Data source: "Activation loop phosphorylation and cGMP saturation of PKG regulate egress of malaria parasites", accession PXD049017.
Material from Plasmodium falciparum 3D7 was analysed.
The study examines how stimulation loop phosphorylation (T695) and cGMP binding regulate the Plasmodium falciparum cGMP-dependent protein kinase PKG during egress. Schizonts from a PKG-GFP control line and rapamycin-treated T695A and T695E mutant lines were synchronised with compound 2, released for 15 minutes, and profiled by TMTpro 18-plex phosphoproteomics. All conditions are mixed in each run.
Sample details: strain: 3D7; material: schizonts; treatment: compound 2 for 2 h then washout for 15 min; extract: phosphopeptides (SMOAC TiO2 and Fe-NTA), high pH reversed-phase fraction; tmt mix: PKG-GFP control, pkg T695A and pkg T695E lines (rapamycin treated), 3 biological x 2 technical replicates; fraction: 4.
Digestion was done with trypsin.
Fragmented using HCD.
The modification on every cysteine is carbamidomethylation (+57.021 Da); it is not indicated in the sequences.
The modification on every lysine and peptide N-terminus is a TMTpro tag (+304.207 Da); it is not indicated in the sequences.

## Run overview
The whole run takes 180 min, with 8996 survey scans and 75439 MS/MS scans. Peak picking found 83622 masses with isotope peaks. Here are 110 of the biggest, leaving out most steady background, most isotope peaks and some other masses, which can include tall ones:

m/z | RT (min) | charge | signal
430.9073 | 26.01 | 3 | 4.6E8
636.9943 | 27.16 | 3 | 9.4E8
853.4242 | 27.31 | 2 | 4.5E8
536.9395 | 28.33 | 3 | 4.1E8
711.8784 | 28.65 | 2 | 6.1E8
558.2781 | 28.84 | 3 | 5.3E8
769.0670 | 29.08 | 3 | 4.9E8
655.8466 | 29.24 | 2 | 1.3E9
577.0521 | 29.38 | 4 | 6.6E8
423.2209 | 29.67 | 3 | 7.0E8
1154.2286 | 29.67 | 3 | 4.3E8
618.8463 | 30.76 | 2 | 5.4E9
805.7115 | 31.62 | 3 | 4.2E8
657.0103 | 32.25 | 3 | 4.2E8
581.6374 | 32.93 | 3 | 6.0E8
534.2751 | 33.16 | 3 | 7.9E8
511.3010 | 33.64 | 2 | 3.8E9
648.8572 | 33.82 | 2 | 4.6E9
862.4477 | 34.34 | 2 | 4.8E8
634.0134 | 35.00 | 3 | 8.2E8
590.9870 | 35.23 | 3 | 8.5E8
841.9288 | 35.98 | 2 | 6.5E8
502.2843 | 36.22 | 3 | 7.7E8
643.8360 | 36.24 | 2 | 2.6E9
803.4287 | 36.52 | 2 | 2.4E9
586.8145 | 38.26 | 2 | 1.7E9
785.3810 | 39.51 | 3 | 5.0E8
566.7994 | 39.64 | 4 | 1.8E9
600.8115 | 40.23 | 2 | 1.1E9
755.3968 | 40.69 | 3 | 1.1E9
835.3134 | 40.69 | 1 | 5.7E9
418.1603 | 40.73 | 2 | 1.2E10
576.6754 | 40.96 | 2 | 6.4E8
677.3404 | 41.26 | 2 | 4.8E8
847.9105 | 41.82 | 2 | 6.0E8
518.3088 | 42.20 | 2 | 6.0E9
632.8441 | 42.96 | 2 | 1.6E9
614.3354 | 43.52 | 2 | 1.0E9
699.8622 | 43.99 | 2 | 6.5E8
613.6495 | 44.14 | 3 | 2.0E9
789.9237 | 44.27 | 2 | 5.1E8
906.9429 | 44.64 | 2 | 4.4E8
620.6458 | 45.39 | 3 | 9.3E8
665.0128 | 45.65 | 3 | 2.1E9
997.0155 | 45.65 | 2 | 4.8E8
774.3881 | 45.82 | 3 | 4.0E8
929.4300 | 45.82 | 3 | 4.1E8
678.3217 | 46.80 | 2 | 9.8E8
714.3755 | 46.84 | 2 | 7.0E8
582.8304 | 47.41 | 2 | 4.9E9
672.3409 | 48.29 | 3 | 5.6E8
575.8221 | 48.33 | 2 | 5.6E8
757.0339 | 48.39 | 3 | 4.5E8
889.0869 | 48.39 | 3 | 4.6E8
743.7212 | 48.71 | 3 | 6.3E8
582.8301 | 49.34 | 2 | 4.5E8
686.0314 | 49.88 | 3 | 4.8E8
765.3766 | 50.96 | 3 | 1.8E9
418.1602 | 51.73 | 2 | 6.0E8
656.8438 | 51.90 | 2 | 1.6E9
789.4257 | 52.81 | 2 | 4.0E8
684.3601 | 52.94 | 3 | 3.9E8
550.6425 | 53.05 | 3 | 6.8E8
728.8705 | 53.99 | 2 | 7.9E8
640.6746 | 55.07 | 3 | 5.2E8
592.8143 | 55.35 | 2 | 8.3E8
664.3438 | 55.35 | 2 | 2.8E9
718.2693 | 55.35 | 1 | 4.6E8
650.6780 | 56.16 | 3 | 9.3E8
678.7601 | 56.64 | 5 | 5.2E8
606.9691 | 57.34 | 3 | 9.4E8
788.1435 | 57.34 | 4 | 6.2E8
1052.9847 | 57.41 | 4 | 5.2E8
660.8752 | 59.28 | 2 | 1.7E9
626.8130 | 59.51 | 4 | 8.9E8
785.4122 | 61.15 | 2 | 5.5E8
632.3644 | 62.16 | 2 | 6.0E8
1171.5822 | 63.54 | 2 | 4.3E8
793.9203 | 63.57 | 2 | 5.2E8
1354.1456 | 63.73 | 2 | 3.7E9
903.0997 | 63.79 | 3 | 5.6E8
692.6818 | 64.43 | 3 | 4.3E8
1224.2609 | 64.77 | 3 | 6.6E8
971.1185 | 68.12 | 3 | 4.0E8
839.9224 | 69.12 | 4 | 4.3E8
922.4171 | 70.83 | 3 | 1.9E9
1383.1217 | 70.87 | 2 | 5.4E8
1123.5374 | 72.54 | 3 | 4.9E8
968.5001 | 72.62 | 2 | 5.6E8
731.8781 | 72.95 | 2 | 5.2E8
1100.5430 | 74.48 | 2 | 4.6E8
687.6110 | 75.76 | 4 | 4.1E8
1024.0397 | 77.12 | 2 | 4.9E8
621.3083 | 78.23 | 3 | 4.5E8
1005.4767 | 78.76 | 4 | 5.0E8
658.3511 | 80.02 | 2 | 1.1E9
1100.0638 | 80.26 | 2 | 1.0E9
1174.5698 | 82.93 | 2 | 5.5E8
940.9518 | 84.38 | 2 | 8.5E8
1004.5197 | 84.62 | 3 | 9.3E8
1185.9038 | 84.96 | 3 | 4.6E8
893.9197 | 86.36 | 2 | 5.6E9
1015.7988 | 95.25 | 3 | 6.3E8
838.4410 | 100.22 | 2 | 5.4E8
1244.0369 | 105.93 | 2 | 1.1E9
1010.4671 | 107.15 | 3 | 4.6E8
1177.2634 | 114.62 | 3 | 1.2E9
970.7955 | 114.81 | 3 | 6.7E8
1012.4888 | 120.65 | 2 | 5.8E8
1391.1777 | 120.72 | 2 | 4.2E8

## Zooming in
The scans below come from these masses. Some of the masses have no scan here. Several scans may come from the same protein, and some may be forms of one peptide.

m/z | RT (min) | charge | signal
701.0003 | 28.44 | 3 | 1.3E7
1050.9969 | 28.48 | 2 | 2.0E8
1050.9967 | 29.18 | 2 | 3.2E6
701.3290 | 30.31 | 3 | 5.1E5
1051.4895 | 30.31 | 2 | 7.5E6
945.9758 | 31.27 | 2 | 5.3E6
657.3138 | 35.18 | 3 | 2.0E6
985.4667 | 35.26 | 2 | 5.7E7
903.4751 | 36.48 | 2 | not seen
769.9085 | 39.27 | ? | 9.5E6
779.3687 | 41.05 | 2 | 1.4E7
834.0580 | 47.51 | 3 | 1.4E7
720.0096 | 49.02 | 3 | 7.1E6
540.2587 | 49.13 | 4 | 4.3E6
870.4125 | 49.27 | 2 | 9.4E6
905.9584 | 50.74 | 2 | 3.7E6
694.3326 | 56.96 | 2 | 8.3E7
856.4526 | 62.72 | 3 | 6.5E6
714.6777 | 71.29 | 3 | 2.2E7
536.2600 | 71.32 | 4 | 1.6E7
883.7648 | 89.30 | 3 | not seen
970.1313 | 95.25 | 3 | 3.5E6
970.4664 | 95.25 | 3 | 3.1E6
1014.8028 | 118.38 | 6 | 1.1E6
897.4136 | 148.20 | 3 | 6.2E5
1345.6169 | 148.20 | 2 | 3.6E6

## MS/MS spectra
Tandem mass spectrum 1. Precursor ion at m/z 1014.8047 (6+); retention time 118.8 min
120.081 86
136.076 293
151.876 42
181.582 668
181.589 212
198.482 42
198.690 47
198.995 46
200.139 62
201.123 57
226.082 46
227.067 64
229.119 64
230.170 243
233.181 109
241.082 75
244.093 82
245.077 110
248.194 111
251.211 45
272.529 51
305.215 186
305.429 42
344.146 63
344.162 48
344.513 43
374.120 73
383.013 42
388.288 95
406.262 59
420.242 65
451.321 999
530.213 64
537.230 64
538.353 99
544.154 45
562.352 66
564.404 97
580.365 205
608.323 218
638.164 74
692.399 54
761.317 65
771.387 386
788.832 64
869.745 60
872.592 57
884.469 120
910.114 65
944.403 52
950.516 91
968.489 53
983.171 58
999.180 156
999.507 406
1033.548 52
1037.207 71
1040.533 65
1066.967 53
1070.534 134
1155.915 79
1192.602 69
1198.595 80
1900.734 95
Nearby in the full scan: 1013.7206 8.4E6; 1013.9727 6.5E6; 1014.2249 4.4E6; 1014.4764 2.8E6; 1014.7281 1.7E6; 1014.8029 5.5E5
Plausible peptides: no peptide assigned

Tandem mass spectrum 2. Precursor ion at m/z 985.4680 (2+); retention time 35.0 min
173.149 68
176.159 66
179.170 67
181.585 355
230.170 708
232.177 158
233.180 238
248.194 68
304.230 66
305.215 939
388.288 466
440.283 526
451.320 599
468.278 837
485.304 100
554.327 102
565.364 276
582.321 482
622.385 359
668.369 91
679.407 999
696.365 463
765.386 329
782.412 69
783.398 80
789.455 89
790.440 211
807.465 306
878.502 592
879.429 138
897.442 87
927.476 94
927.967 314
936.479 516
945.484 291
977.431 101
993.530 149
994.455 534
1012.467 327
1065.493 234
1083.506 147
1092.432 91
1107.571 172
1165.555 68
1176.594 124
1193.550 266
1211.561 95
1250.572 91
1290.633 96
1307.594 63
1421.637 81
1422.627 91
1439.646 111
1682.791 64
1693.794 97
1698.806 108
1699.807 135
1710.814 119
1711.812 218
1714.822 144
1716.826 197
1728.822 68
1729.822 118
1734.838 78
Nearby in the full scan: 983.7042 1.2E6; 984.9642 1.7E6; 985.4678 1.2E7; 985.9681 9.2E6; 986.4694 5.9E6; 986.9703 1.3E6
Plausible peptides:
- YNNS[Phospho]NDAQGGNK - firm
Protein: RNA-binding protein, putative (PF3D7_0823200, Q8IB66)
Peak assignments: 305.215: whole tag; 440.283: a1; 451.320: y1; 468.278: b1; 554.327: a2; 565.364: y2; 582.321: b2; 622.385: y3; 668.369: a3; 679.407: y4; 696.365: b3; 765.386: b4-H3PO4; 790.440: y5-NH3; 807.465: y5; 878.502: y6; 879.429: b5-H3PO4; 936.479: prec-H3PO4++; 993.530: y7; 994.455: b6-H3PO4; 1065.493: b7-H3PO4; 1092.432: b6; 1107.571: y8; 1176.594: y9-H3PO4; 1193.550: b8-H3PO4; 1250.572: b9-H3PO4; 1290.633: y10-H3PO4; 1307.594: b10-H3PO4; 1421.637: b11-H3PO4

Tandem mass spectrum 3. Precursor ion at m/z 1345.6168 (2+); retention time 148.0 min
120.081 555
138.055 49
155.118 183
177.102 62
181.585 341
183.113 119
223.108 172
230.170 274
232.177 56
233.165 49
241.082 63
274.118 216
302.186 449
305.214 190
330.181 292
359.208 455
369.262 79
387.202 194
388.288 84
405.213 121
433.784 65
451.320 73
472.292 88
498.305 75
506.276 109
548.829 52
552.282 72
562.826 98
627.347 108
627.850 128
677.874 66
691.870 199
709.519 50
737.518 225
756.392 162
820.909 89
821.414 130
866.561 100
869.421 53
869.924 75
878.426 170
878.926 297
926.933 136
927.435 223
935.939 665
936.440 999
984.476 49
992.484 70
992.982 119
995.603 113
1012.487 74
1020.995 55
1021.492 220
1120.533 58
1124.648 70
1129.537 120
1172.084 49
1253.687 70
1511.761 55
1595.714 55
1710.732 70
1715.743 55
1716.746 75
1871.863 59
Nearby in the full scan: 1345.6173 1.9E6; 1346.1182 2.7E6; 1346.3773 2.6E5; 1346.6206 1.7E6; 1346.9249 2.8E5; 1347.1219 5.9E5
Plausible peptides:
- KEEEEEEEDDLGFS[Phospho]LFG - firm
Protein: Large ribosomal subunit protein P2 (MAL3P3.19, O00806)
Peak assignments: 120.081: immonium F; 223.108: y2; 305.214: whole tag; 405.213: y4-H3PO4; 552.282: y5-H3PO4; 709.519: a1; 737.518: b1; 820.909: b8++; 821.414: b8++ iso1; 866.561: b2; 869.421: b9-H2O++; 869.924: b9-H2O++ iso1; 878.426: b9++; 878.926: b9++ iso1; 926.933: b10-H2O++; 927.435: b10-NH3++; 935.939: b10++; 936.440: b10++ iso1; 992.484: b11++; 992.982: b11++ iso1; 995.603: b3; 1012.487: b12-NH3++; 1020.995: b12++; 1124.648: b4; 1253.687: b5; 1511.761: b7

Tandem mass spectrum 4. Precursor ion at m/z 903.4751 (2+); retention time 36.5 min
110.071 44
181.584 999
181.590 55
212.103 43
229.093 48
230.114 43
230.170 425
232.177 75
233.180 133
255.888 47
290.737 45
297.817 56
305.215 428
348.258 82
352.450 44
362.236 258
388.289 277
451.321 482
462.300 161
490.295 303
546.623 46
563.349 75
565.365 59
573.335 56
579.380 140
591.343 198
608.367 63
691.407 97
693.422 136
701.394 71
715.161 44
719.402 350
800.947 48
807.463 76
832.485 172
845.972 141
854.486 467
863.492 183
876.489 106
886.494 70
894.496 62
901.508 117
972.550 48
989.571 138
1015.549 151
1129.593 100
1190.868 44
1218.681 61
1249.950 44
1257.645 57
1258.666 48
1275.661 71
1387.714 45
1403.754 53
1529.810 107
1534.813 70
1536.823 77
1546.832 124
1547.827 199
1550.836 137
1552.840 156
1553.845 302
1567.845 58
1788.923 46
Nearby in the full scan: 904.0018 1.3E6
Plausible peptides:
- GQTQLS[Phospho]NNQK - firm
Protein: Zinc finger protein, putative (PF3D7_0818100, Q8IB16)
Peak assignments: 212.103: QT-H2O internal; 229.093: NN internal; 230.114: QT internal; 305.215: whole tag; 362.236: b1; 451.321: y1; 462.300: a2; 490.295: b2; 563.349: a3; 573.335: b3-H2O; 579.380: y2; 591.343: b3; 691.407: a4; 693.422: y3; 701.394: b4-H2O; 719.402: b4; 807.463: y4; 832.485: b5; 854.486: prec-H3PO4++; 876.489: y5-H3PO4; 901.508: b6-H3PO4; 989.571: y6-H3PO4; 1015.549: b7-H3PO4; 1129.593: b8-H3PO4; 1218.681: y8-H3PO4; 1257.645: b9-H3PO4

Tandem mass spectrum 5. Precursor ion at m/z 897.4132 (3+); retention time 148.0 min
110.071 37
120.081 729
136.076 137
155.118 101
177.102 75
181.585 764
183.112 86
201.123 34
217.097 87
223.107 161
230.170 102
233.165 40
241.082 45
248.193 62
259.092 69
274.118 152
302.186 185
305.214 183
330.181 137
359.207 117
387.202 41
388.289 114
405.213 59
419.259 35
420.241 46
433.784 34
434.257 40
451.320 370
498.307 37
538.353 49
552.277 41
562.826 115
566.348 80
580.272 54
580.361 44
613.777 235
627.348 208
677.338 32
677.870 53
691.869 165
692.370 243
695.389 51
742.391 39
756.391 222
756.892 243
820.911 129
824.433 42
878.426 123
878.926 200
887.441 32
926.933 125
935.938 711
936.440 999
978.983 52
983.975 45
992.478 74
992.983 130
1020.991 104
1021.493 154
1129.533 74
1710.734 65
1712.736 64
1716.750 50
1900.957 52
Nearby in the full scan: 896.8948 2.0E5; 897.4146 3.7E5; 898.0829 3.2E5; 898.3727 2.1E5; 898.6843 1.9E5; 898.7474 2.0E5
Same neutral mass as scan 3, in a different charge state and at about the same time. Recurring here: that scan's b8++, b9++, b10++, b11++, b12++ and y2.
Plausible peptides:
- KEEEEEEEDDLGFS[Phospho]LFG - firm
Protein: Large ribosomal subunit protein P2 (MAL3P3.19, O00806)
Peak assignments: 120.081: immonium F; 223.107: y2; 305.214: whole tag; 405.213: y4-H3PO4; 433.784: b2++; 498.307: b3++; 552.277: y5-H3PO4; 562.826: b4++; 627.348: b5++; 691.869: b6++; 692.370: b6++ iso1; 756.391: b7++; 756.892: b7++ iso1; 820.911: b8++; 878.426: b9++; 878.926: b9++ iso1; 926.933: b10-H2O++; 935.938: b10++; 936.440: b10++ iso1; 983.975: b11-NH3++; 992.478: b11++; 992.983: b11++ iso1; 1020.991: b12++; 1021.493: b12++ iso1

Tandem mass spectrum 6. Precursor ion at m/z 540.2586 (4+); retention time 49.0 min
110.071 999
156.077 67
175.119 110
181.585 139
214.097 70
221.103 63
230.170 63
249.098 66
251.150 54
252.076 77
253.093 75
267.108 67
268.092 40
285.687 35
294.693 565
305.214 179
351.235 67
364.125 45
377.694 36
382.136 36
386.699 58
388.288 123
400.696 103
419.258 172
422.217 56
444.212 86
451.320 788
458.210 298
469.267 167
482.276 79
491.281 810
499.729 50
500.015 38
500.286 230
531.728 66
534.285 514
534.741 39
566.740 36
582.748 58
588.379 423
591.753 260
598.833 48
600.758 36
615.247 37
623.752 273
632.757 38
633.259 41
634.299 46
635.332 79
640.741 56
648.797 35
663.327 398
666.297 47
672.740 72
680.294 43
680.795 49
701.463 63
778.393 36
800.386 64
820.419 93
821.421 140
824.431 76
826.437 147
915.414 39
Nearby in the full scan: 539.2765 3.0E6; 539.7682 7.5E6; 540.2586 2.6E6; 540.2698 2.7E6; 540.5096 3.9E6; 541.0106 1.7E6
Plausible peptides:
- NDEHDM[Oxidation]S[Phospho]DILHK - firm
Protein: Dihydrofolate synthase/folylpolyglutamate synthase (PF3D7_1324800, Q8IE69)
Peak assignments: 110.071: immonium H; 249.098: EH-H2O internal; 251.150: LH internal; 253.093: HD internal; 267.108: EH internal; 294.693: y2++; 305.214: whole tag; 351.235: y3++; 364.125: DEH-H2O internal; 382.136: DEH internal; 400.696: b4++; 419.258: b1; 451.320: y1; 458.210: b5++; 531.728: b6++; 534.285: b2; 588.379: y2; 623.752: b8-H3PO4++; 635.332: a3; 663.327: b3; 672.740: b8++; 680.294: b9-H3PO4++; 680.795: b9-H3PO4++ iso1; 701.463: y3; 800.386: b4; 915.414: b5

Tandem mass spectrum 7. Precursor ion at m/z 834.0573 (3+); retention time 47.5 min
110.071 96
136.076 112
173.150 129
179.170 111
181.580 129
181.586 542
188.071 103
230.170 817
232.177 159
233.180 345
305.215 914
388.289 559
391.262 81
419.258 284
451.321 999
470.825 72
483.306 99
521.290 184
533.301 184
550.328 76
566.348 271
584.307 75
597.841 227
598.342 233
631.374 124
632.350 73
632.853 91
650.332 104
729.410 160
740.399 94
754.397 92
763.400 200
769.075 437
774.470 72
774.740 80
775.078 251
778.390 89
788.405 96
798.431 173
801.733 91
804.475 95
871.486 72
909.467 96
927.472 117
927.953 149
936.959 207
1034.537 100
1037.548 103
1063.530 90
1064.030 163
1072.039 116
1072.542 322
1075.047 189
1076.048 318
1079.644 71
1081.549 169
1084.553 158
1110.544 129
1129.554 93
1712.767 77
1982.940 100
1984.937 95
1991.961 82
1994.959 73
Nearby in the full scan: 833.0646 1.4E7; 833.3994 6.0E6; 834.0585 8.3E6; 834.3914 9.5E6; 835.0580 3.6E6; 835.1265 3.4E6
Plausible peptides:
- NNKNDS[Phospho]NES[Phospho]YDK - firm
Protein: Serine/threonine protein kinase, putative (PF3D7_1148000, Q8IHP1)
Peak assignments: 136.076: immonium Y; 305.215: whole tag; 391.262: a1; 419.258: b1; 451.321: y1; 483.306: b3++; 533.301: b2; 566.348: y2; 597.841: b5++; 598.342: b5++ iso1; 632.350: b6-H3PO4++; 632.853: b6-H3PO4++ iso1; 729.410: y3; 798.431: y4-H3PO4; 927.472: y5-H3PO4; 1079.644: b4

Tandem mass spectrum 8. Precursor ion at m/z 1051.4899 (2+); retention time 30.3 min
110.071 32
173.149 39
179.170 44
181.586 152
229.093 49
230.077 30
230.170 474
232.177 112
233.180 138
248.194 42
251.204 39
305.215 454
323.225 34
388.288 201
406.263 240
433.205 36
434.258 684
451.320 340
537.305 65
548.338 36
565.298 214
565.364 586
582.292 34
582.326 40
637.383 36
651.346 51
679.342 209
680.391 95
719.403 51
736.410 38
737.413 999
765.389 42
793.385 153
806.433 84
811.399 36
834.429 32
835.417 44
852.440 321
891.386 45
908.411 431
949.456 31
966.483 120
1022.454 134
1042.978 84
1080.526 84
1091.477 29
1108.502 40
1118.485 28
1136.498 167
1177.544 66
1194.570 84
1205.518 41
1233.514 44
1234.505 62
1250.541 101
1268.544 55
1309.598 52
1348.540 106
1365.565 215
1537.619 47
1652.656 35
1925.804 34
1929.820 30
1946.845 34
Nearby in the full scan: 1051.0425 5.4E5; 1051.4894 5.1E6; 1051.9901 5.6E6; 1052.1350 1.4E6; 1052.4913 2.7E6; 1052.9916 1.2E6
Plausible peptides:
- EMNNDNNNN[Deamidated]GDNK - firm
Protein: RNA helicase (PF3D7_0209800, Q9TY94)
Peak assignments: 229.093: NN internal; 230.077: ND internal; 305.215: whole tag; 406.263: a1; 434.258: b1; 451.320: y1; 537.305: a2; 548.338: y2-NH3; 565.298: b2; 565.364: y2; 651.346: a3; 679.342: b3; 680.391: y3; 719.403: y4-H2O; 737.413: y4; 765.389: a4; 793.385: b4; 834.429: y5-H2O; 835.417: y5-NH3; 852.440: y5; 891.386: b5-NH3; 908.411: b5; 949.456: y6-NH3; 966.483: y6; 1022.454: b6; 1042.978: prec-NH3++; 1080.526: y7; 1108.502: a7; 1118.485: b7-H2O; 1136.498: b7; 1177.544: y8-NH3; 1194.570: y8; 1233.514: b8-NH3; 1250.541: b8; 1309.598: y9; 1348.540: b9-NH3; 1365.565: b9; 1537.619: b11

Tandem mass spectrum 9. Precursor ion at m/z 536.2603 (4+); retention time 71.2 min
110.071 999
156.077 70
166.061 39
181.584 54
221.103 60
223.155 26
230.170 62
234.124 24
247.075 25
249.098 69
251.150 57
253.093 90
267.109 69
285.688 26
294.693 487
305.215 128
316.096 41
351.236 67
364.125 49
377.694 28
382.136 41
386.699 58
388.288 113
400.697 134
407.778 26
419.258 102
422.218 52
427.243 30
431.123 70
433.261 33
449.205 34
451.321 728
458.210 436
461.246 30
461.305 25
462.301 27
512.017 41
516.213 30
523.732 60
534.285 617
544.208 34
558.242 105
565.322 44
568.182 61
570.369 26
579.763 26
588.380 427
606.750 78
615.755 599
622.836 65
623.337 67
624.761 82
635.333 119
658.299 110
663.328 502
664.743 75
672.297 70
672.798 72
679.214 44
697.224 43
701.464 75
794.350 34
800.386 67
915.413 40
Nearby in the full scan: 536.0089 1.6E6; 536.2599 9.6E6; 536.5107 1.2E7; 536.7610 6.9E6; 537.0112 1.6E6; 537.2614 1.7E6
Relative to scan 6, this peptide measures about 15.99 Da lighter. Shared peaks include scan 6's b4++, b5, b5++, y1, y2, y2++, y3 and y3++. Moved by the same mass, divided by the ion's charge: that scan's b6++ to 523.732, b8++ to 664.743.
Plausible peptides:
- NDEHDMS[Phospho]DILHK - firm
Protein: Dihydrofolate synthase/folylpolyglutamate synthase (PF3D7_1324800, Q8IE69)
Peak assignments: 110.071: immonium H; 223.155: LH-CO internal; 247.075: DM internal; 249.098: EH-H2O internal; 251.150: LH internal; 253.093: HD internal; 267.109: EH internal; 294.693: y2++; 305.215: whole tag; 351.236: y3++; 364.125: DEH-H2O internal; 382.136: DEH internal; 400.697: b4++; 407.778: y4++; 419.258: b1; 449.205: b5-H2O++; 451.321: y1; 458.210: b5++; 523.732: b6++; 534.285: b2; 558.242: b7-H3PO4++; 565.322: y7-H3PO4++; 570.369: y2-H2O; 588.380: y2; 615.755: b8-H3PO4++; 622.836: y8-H3PO4++; 623.337: y8-H3PO4++ iso1; 635.333: a3; 663.328: b3; 664.743: b8++; 672.297: b9-H3PO4++; 672.798: b9-H3PO4++ iso1; 701.464: y3; 800.386: b4; 915.413: b5

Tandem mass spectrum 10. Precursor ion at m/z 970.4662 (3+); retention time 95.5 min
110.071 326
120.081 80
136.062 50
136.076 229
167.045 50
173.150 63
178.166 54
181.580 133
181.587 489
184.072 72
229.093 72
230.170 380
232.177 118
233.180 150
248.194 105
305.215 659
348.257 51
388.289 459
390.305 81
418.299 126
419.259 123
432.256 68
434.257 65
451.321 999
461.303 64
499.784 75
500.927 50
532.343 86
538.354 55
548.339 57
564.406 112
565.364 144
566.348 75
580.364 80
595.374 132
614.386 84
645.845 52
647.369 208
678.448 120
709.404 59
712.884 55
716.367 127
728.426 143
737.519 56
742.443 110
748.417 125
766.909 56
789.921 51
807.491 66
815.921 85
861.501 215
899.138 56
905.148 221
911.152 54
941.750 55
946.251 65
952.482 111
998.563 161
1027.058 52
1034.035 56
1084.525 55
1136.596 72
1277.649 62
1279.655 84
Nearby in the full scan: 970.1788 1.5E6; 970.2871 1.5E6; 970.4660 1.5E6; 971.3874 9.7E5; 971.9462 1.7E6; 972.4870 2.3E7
Plausible peptides:
- INDTLHIS[Phospho]NEHS[Phospho]FEENIK with an M+1 precursor - good
Protein: non-specific serine/threonine protein kinase (PF3D7_1230900, A0A144A2N6)
Peak assignments: 110.071: immonium H; 120.081: immonium F; 305.215: whole tag; 390.305: a1; 418.299: b1; 451.321: y1; 499.784: b6++; 532.343: b2; 564.406: y2; 647.369: b3; 678.448: y3; 748.417: b4; 807.491: y4; 861.501: b5; 998.563: b6

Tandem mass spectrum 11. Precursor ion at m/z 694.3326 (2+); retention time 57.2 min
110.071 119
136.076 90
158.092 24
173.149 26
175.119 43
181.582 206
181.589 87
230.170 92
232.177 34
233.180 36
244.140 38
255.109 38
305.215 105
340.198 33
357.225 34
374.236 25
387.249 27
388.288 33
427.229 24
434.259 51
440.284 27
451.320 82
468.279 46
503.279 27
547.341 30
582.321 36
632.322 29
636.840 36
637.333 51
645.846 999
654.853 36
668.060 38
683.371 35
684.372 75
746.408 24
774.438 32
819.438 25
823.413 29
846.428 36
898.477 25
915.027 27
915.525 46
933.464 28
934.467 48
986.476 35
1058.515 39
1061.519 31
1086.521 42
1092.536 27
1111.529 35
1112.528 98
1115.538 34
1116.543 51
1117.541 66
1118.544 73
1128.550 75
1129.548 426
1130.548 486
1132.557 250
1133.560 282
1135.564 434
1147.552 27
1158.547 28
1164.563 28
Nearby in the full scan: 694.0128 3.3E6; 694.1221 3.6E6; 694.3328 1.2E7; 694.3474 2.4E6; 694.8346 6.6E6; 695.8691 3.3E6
Plausible peptides:
- YNTYSIS[Phospho]R - good
Protein: RNA-binding protein, putative (PF3D7_0823200, Q8IB66)
Peak assignments: 136.076: immonium Y; 158.092: y1-NH3; 175.119: y1; 244.140: y2-H3PO4; 305.215: whole tag; 357.225: y3-H3PO4; 440.284: a1; 468.279: b1; 582.321: b2; 683.371: b3; 846.428: b4; 933.464: b5

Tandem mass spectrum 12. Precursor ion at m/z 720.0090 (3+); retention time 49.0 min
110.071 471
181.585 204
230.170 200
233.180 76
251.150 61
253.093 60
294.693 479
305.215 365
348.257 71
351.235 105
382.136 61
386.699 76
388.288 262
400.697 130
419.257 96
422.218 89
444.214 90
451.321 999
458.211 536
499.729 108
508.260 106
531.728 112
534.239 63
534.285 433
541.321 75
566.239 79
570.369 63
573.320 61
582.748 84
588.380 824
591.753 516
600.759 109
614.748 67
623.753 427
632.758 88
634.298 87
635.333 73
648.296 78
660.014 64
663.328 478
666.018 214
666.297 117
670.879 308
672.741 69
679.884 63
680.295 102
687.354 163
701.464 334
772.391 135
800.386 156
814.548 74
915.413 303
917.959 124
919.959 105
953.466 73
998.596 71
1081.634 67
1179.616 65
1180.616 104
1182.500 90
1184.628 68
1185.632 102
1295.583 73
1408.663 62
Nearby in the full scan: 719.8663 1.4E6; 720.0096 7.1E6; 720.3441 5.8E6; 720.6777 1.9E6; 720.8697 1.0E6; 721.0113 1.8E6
Same neutral mass as scan 6, in a different charge state and at about the same time. Recurring here: scan 6's b5++, b6++, b8++, y1, y2, y2++, y3 and y3++.
Plausible peptides:
- NDEHDM[Oxidation]S[Phospho]DILHK - firm
Protein: Dihydrofolate synthase/folylpolyglutamate synthase (PF3D7_1324800, Q8IE69)
Peak assignments: 110.071: immonium H; 251.150: LH internal; 253.093: HD internal; 294.693: y2++; 305.215: whole tag; 351.235: y3++; 382.136: DEH internal; 400.697: b4++; 419.257: b1; 451.321: y1; 458.211: b5++; 531.728: b6++; 534.285: b2; 566.239: b7-H3PO4++; 570.369: y2-H2O; 573.320: y7-H3PO4++; 588.380: y2; 623.753: b8-H3PO4++; 635.333: a3; 663.328: b3; 672.741: b8++; 680.295: b9-H3PO4++; 687.354: prec-H3PO4+++; 701.464: y3; 772.391: a4; 800.386: b4; 814.548: y4; 915.413: b5; 998.596: y6-H3PO4; 1179.616: y7-CH4SO

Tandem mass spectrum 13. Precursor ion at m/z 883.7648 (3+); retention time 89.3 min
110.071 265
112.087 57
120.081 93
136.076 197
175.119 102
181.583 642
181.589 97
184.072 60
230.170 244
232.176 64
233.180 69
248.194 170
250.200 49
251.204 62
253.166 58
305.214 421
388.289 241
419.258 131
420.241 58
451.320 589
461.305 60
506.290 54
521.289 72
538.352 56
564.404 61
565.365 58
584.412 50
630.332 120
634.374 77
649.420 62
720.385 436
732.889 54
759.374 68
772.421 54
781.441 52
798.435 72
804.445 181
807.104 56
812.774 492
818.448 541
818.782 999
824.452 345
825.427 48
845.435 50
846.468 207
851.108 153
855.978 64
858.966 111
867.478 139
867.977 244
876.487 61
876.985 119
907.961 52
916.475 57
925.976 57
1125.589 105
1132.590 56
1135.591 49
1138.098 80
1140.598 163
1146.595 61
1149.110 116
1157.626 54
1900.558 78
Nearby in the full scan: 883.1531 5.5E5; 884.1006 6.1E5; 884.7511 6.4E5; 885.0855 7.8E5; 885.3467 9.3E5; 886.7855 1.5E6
Plausible peptides:
- NSVDIRS[Phospho]IAS[Phospho]IRNEINNNR - good
Protein: TMEM121 domain-containing protein, putative (PF3D7_0216800, O96246)
Peak assignments: 112.087: immonium R-NH3; 175.119: y1; 305.214: whole tag; 419.258: b1; 506.290: b2; 630.332: y5; 720.385: b4; 759.374: y6; 851.108: prec-H3PO4+++; 916.475: y15-H3PO4++

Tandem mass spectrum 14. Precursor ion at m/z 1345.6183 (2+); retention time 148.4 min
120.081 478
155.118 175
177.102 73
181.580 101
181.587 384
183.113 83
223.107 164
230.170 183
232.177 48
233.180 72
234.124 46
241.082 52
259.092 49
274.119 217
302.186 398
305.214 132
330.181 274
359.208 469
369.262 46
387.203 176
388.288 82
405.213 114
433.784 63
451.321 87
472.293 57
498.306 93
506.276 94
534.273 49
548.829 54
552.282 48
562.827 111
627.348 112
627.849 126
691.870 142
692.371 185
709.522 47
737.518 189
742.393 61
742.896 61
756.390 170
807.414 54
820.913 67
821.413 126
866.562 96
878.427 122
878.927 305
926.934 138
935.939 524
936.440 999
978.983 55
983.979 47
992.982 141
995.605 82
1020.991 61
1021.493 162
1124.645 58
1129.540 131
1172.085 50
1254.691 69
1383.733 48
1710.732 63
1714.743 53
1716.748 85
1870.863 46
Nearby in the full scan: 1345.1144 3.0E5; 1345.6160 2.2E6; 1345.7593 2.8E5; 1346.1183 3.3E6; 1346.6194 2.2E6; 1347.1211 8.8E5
The same precursor as scan 3 and at about the same time. Shared peaks include scan 3's b2, b3, b4, b8++, b9++, b10++, b12++ and y2.
Plausible peptides:
- KEEEEEEEDDLGFS[Phospho]LFG - firm
Protein: Large ribosomal subunit protein P2 (MAL3P3.19, O00806)
Peak assignments: 120.081: immonium F; 223.107: y2; 305.214: whole tag; 405.213: y4-H3PO4; 552.282: y5-H3PO4; 709.522: a1; 737.518: b1; 820.913: b8++; 821.413: b8++ iso1; 866.562: b2; 878.427: b9++; 926.934: b10-H2O++; 935.939: b10++; 936.440: b10++ iso1; 995.605: b3; 1020.991: b12++; 1124.645: b4; 1870.863: b10

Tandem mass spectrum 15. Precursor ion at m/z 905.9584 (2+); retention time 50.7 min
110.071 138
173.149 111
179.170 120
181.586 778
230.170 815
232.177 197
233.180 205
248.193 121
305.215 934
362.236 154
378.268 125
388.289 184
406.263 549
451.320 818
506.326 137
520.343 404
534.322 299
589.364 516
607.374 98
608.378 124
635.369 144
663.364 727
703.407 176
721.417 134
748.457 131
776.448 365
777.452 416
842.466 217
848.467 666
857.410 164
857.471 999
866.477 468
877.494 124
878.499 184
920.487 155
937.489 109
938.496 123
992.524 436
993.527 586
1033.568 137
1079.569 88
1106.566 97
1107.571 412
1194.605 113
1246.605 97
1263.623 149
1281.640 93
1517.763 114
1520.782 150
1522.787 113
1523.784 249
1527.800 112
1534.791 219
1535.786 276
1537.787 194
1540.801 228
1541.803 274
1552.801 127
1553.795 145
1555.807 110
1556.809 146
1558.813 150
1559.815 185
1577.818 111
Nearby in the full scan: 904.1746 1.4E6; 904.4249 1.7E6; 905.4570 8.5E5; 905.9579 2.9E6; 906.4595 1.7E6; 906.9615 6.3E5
Plausible peptides:
- TQELTDNSS[Phospho]K - good
Protein: Zinc finger protein, putative (PF3D7_0818100, Q8IB16)
Peak assignments: 305.215: whole tag; 378.268: a1; 406.263: b1; 451.320: y1; 506.326: a2; 520.343: y2-H3PO4; 534.322: b2; 607.374: y3-H3PO4; 635.369: a3; 663.364: b3; 721.417: y4-H3PO4; 748.457: a4; 776.448: b4; 877.494: b5; 937.489: y6-H3PO4; 938.496: y6-H3PO4 iso1; 992.524: b6; 1106.566: b7

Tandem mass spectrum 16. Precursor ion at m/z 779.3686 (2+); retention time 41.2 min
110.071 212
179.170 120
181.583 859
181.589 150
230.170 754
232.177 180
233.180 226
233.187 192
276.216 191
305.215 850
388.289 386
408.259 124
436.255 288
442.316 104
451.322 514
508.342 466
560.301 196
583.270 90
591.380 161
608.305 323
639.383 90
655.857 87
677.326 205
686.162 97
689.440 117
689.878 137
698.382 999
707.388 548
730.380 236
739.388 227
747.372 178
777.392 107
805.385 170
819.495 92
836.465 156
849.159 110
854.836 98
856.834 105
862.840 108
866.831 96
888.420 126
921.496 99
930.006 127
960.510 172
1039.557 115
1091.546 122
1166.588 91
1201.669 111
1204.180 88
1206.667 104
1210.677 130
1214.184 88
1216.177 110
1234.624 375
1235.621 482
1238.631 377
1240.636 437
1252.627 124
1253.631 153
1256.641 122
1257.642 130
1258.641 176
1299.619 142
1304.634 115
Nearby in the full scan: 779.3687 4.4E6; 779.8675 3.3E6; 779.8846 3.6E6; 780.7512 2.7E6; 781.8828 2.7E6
Plausible peptides:
- MGDS[Phospho]QM[Oxidation]GK - firm
Protein: TMEM121 domain-containing protein, putative (PF3D7_0216800, O96246)
Peak assignments: 305.215: whole tag; 408.259: a1; 436.255: b1; 451.322: y1; 508.342: y2; 591.380: y3-CH4SO; 608.305: b3; 677.326: b4-H3PO4; 730.380: prec-H3PO4++; 747.372: prec-CH4SO++; 805.385: b5-H3PO4

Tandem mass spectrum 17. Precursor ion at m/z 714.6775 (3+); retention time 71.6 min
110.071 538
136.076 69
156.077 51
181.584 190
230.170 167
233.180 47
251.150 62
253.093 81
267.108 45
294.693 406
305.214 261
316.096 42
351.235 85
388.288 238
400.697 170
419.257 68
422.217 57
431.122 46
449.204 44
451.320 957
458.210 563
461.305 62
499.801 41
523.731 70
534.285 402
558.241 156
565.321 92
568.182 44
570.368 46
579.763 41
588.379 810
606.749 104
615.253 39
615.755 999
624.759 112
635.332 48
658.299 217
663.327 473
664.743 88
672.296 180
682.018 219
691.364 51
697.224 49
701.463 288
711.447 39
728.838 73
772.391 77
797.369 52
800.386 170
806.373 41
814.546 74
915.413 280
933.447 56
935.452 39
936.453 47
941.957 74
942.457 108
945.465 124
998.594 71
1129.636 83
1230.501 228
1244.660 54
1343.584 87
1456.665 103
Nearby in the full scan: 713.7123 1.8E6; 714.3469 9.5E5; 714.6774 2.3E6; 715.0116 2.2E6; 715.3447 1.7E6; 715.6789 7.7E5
The same neutral mass as scan 9, at another charge and at about the same time. Shared peaks include scan 9's b5++, b6++, b8++, y1, y2, y2++, y3 and y3++.
Plausible peptides:
- NDEHDMS[Phospho]DILHK - firm
Protein: Dihydrofolate synthase/folylpolyglutamate synthase (PF3D7_1324800, Q8IE69)
Peak assignments: 110.071: immonium H; 251.150: LH internal; 253.093: HD internal; 267.108: EH internal; 294.693: y2++; 305.214: whole tag; 351.235: y3++; 400.697: b4++; 419.257: b1; 449.204: b5-H2O++; 451.320: y1; 458.210: b5++; 499.801: y6-H3PO4++; 523.731: b6++; 534.285: b2; 558.241: b7-H3PO4++; 565.321: y7-H3PO4++; 570.368: y2-H2O; 588.379: y2; 615.755: b8-H3PO4++; 635.332: a3; 663.327: b3; 664.743: b8++; 672.296: b9-H3PO4++; 682.018: prec-H3PO4+++; 691.364: y9-H3PO4++; 701.463: y3; 728.838: b10-H3PO4++; 772.391: a4; 797.369: b11-H3PO4++; 800.386: b4; 814.546: y4; 915.413: b5; 998.594: y6-H3PO4; 1129.636: y7-H3PO4; 1230.501: b8-H3PO4; 1244.660: y8-H3PO4; 1343.584: b9-H3PO4; 1456.665: b10-H3PO4

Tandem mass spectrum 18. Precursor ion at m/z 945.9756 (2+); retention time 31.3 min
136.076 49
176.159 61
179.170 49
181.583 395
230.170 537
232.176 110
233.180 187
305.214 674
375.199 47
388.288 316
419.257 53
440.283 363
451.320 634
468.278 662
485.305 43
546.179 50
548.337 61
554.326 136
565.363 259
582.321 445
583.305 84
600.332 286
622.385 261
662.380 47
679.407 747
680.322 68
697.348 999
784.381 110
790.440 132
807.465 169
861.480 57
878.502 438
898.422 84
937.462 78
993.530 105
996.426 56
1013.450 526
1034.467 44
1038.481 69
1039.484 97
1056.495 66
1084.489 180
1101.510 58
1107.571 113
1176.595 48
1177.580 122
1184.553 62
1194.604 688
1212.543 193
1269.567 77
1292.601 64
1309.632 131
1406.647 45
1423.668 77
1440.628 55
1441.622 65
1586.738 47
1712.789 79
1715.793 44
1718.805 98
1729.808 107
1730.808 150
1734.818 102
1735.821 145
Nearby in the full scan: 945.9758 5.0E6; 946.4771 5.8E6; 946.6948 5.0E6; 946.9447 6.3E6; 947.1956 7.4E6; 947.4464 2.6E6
Against scan 2, the neutral mass is about 78.98 Da lighter. Recurring here: scan 2's y1, y2, y3, y4, y5, y6, y7 and y8. Shifted by that mass: scan 2's b6 to 1013.450.
Plausible peptides:
- YNN[Deamidated]SNDAQGGNK - firm
Protein: RNA-binding protein, putative (PF3D7_0823200, Q8IB66)
Peak assignments: 136.076: immonium Y; 305.214: whole tag; 440.283: a1; 451.320: y1; 468.278: b1; 548.337: y2-NH3; 554.326: a2; 565.363: y2; 582.321: b2; 622.385: y3; 662.380: y4-NH3; 679.407: y4; 680.322: b3-NH3; 697.348: b3; 784.381: b4; 790.440: y5-NH3; 807.465: y5; 861.480: y6-NH3; 878.502: y6; 898.422: b5; 937.462: prec-NH3++; 993.530: y7; 996.426: b6-NH3; 1013.450: b6; 1056.495: a7; 1084.489: b7; 1107.571: y8; 1176.595: y9-H2O; 1177.580: y9-NH3; 1184.553: a8; 1194.604: y9; 1212.543: b8; 1269.567: b9; 1292.601: y10-NH3; 1309.632: y10; 1406.647: y11-NH3; 1423.668: y11; 1440.628: b11; 1441.622: b11 iso1

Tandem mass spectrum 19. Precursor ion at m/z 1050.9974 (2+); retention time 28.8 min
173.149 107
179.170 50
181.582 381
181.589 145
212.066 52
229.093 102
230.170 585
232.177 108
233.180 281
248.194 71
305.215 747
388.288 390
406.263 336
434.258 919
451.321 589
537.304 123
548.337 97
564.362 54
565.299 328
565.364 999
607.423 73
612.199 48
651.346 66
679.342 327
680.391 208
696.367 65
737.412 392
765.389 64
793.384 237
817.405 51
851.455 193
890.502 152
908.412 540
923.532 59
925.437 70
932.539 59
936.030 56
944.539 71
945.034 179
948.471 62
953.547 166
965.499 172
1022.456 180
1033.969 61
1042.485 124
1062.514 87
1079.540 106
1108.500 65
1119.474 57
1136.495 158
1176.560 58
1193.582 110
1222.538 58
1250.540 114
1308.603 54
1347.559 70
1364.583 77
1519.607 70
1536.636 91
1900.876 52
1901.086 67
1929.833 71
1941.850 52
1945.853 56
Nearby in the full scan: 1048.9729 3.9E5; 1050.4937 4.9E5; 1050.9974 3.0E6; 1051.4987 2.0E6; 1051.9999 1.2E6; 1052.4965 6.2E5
Compared with scan 8, this peptide measures about 0.99 Da lighter. Recurring here: that scan's b5, b6, b7, b8, y1, y2, y3 and y4. Moved by the same mass: that scan's b9 to 1364.583, b11 to 1536.636, y5 to 851.455, y6 to 965.499, y7 to 1079.540.
Plausible peptides:
- EMNNDNNNNGDNK - firm
Protein: RNA helicase (PF3D7_0209800, Q9TY94)
Peak assignments: 229.093: NN internal; 305.215: whole tag; 406.263: a1; 434.258: b1; 451.321: y1; 537.304: a2; 548.337: y2-NH3; 565.299: b2; 565.364: y2; 651.346: a3; 679.342: b3; 680.391: y3; 737.412: y4; 765.389: a4; 793.384: b4; 851.455: y5; 908.412: b5; 948.471: y6-NH3; 965.499: y6; 1022.456: b6; 1042.485: prec-NH3++; 1062.514: y7-NH3; 1079.540: y7; 1108.500: a7; 1119.474: b7-NH3; 1136.495: b7; 1176.560: y8-NH3; 1193.582: y8; 1222.538: a8; 1250.540: b8; 1308.603: y9; 1347.559: b9-NH3; 1364.583: b9; 1519.607: b11-NH3; 1536.636: b11

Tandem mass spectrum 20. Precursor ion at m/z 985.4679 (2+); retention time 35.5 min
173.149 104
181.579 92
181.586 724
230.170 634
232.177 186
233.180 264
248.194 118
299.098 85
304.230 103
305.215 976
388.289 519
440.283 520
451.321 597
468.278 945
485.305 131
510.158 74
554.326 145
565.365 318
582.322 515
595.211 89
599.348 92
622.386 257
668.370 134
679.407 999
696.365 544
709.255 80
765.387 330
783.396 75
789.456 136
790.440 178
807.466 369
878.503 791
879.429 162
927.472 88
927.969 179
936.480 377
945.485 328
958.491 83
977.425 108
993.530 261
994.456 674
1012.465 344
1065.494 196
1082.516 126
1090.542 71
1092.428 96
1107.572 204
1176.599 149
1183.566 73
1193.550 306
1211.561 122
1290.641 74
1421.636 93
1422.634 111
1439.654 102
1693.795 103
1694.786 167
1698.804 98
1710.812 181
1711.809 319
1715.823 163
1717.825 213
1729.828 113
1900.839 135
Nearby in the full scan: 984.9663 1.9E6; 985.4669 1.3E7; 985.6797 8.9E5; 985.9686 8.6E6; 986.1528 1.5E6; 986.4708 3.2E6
The same precursor as scan 2 and at about the same time. Shared peaks include that scan's y1, y2, y3, y4, y5, y6, y7 and y8.
Plausible peptides:
- YNNS[Phospho]NDAQGGNK - firm
Protein: RNA-binding protein, putative (PF3D7_0823200, Q8IB66)
Peak assignments: 305.215: whole tag; 440.283: a1; 451.321: y1; 468.278: b1; 554.326: a2; 565.365: y2; 582.322: b2; 622.386: y3; 668.370: a3; 679.407: y4; 696.365: b3; 765.387: b4-H3PO4; 790.440: y5-NH3; 807.466: y5; 878.503: y6; 879.429: b5-H3PO4; 936.480: prec-H3PO4++; 993.530: y7; 994.456: b6-H3PO4; 1065.494: b7-H3PO4; 1090.542: y8-NH3; 1092.428: b6; 1107.572: y8; 1176.599: y9-H3PO4; 1193.550: b8-H3PO4; 1290.641: y10-H3PO4; 1421.636: b11-H3PO4; 1422.634: b11-H3PO4 iso1

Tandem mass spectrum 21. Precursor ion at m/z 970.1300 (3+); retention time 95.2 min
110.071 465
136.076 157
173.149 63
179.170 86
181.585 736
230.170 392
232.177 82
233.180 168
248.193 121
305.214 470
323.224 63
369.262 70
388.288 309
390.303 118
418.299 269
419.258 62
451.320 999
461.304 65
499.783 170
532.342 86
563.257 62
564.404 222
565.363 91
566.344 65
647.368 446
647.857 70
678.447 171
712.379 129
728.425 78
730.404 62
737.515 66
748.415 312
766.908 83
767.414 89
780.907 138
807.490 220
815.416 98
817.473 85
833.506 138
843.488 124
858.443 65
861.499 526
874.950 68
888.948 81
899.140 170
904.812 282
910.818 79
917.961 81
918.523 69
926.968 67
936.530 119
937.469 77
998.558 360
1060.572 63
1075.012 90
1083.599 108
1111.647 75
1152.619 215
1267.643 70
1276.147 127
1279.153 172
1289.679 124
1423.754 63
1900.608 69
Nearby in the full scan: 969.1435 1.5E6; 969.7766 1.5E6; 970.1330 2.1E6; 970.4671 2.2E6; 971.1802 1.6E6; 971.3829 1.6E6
Plausible peptides:
- INDTLHIS[Phospho]NEHS[Phospho]FEENIK - firm
Protein: non-specific serine/threonine protein kinase (PF3D7_1230900, A0A144A2N6)
Peak assignments: 110.071: immonium H; 305.214: whole tag; 390.303: a1; 418.299: b1; 451.320: y1; 499.783: b6++; 532.342: b2; 564.404: y2; 647.368: b3; 647.857: b9-H3PO4++; 678.447: y3; 712.379: b10-H3PO4++; 730.404: b4-H2O; 748.415: b4; 780.907: b11-H3PO4++; 807.490: y4; 833.506: a5; 843.488: b5-H2O; 861.499: b5; 918.523: y5-H2O; 936.530: y5; 937.469: prec-H3PO4+++; 998.558: b6; 1083.599: y6; 1111.647: b7; 1152.619: y7-H3PO4; 1289.679: y8-H3PO4; 1423.754: b10-H3PO4

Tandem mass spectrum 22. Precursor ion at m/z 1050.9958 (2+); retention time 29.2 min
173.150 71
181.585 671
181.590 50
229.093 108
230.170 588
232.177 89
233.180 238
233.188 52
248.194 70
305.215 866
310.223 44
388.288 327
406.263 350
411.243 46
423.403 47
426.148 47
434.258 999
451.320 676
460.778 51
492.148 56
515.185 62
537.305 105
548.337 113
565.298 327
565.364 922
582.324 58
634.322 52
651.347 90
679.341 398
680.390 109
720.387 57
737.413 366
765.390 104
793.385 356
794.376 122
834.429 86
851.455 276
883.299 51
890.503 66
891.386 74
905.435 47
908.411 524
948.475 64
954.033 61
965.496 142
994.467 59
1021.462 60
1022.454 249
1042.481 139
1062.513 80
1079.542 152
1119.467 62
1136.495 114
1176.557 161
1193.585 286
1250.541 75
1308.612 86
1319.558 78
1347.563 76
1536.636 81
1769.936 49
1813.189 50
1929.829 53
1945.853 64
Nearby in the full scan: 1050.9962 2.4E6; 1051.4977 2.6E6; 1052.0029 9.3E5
Same precursor as scan 19 and at about the same time. Recurring here: that scan's y2, y3, y4, y5, y6, y7, y8 and y9.
Plausible peptides:
- EMNNDNNNNGDNK - firm
Protein: RNA helicase (PF3D7_0209800, Q9TY94)
Peak assignments: 229.093: NN internal; 305.215: whole tag; 406.263: a1; 434.258: b1; 451.320: y1; 537.305: a2; 548.337: y2-NH3; 565.298: b2; 565.364: y2; 651.347: a3; 679.341: b3; 680.390: y3; 720.387: y4-NH3; 737.413: y4; 765.390: a4; 793.385: b4; 834.429: y5-NH3; 851.455: y5; 891.386: b5-NH3; 908.411: b5; 948.475: y6-NH3; 965.496: y6; 1022.454: b6; 1042.481: prec-NH3++; 1062.513: y7-NH3; 1079.542: y7; 1119.467: b7-NH3; 1136.495: b7; 1176.557: y8-NH3; 1193.585: y8; 1250.541: b8; 1308.612: y9; 1347.563: b9-NH3; 1536.636: b11

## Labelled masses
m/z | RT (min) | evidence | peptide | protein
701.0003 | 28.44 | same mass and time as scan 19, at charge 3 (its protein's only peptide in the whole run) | EMNNDNNNNGDNK | RNA helicase (Q9TY94) (rests on one peptide)
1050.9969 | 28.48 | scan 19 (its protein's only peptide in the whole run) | EMNNDNNNNGDNK | RNA helicase (Q9TY94) (rests on one peptide)
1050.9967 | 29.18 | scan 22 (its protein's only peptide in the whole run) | EMNNDNNNNGDNK | RNA helicase (Q9TY94) (rests on one peptide)
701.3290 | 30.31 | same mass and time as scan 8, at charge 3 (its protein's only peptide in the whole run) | EMNNDNNNN[Deamidated]GDNK | RNA helicase (Q9TY94) (rests on one peptide)
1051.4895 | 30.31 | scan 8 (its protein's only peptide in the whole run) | EMNNDNNNN[Deamidated]GDNK | RNA helicase (Q9TY94) (rests on one peptide)
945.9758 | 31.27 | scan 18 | YNN[Deamidated]SNDAQGGNK | RNA-binding protein, putative (Q8IB66)
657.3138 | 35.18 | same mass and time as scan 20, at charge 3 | YNNS[Phospho]NDAQGGNK | RNA-binding protein, putative (Q8IB66)
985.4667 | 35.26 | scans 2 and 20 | YNNS[Phospho]NDAQGGNK | RNA-binding protein, putative (Q8IB66)
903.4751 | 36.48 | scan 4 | GQTQLS[Phospho]NNQK | Zinc finger protein, putative (Q8IB16)
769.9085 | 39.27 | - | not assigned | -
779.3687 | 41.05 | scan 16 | MGDS[Phospho]QM[Oxidation]GK | TMEM121 domain-containing protein, putative (O96246)
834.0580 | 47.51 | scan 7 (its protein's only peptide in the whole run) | NNKNDS[Phospho]NES[Phospho]YDK | Serine/threonine protein kinase, putative (Q8IHP1) (rests on one peptide)
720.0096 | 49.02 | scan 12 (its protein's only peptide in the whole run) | NDEHDM[Oxidation]S[Phospho]DILHK | Dihydrofolate synthase/folylpolyglutamate synthase (Q8IE69) (rests on one peptide)
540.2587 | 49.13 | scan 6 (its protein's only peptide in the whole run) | NDEHDM[Oxidation]S[Phospho]DILHK | Dihydrofolate synthase/folylpolyglutamate synthase (Q8IE69) (rests on one peptide)
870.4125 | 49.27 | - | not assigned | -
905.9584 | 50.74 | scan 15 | TQELTDNSS[Phospho]K | Zinc finger protein, putative (Q8IB16)
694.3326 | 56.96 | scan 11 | YNTYSIS[Phospho]R | RNA-binding protein, putative (Q8IB66)
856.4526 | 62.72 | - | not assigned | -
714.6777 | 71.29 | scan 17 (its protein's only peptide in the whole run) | NDEHDMS[Phospho]DILHK | Dihydrofolate synthase/folylpolyglutamate synthase (Q8IE69) (rests on one peptide)
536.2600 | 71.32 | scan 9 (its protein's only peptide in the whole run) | NDEHDMS[Phospho]DILHK | Dihydrofolate synthase/folylpolyglutamate synthase (Q8IE69) (rests on one peptide)
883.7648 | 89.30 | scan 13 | NSVDIRS[Phospho]IAS[Phospho]IRNEINNNR | TMEM121 domain-containing protein, putative (O96246)
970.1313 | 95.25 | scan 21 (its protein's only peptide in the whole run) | INDTLHIS[Phospho]NEHS[Phospho]FEENIK | non-specific serine/threonine protein kinase (A0A144A2N6) (rests on one peptide)
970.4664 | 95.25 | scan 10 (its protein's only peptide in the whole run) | INDTLHIS[Phospho]NEHS[Phospho]FEENIK with an M+1 precursor | non-specific serine/threonine protein kinase (A0A144A2N6) (rests on one peptide)
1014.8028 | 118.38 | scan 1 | not assigned | -
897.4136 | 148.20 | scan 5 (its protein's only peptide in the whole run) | KEEEEEEEDDLGFS[Phospho]LFG | MAL3P3.19 (rests on one peptide)
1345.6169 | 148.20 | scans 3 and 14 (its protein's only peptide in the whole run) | KEEEEEEEDDLGFS[Phospho]LFG | MAL3P3.19 (rests on one peptide)

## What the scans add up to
- Scans 2, 11, 18 and 20: 2 peptides of RNA-binding protein, putative (PF3D7_0823200, Q8IB66). These scans cover residues 89-100 and 279-286 of its 286 residues.
- Scans 4 and 15: 2 peptides of Zinc finger protein, putative (PF3D7_0818100, Q8IB16). These scans cover residues 198-207 and 337-346 of its 538 residues.
- Scans 13 and 16: 2 peptides of TMEM121 domain-containing protein, putative (PF3D7_0216800, O96246). These scans cover residues 335-353 and 424-431 of its 1122 residues.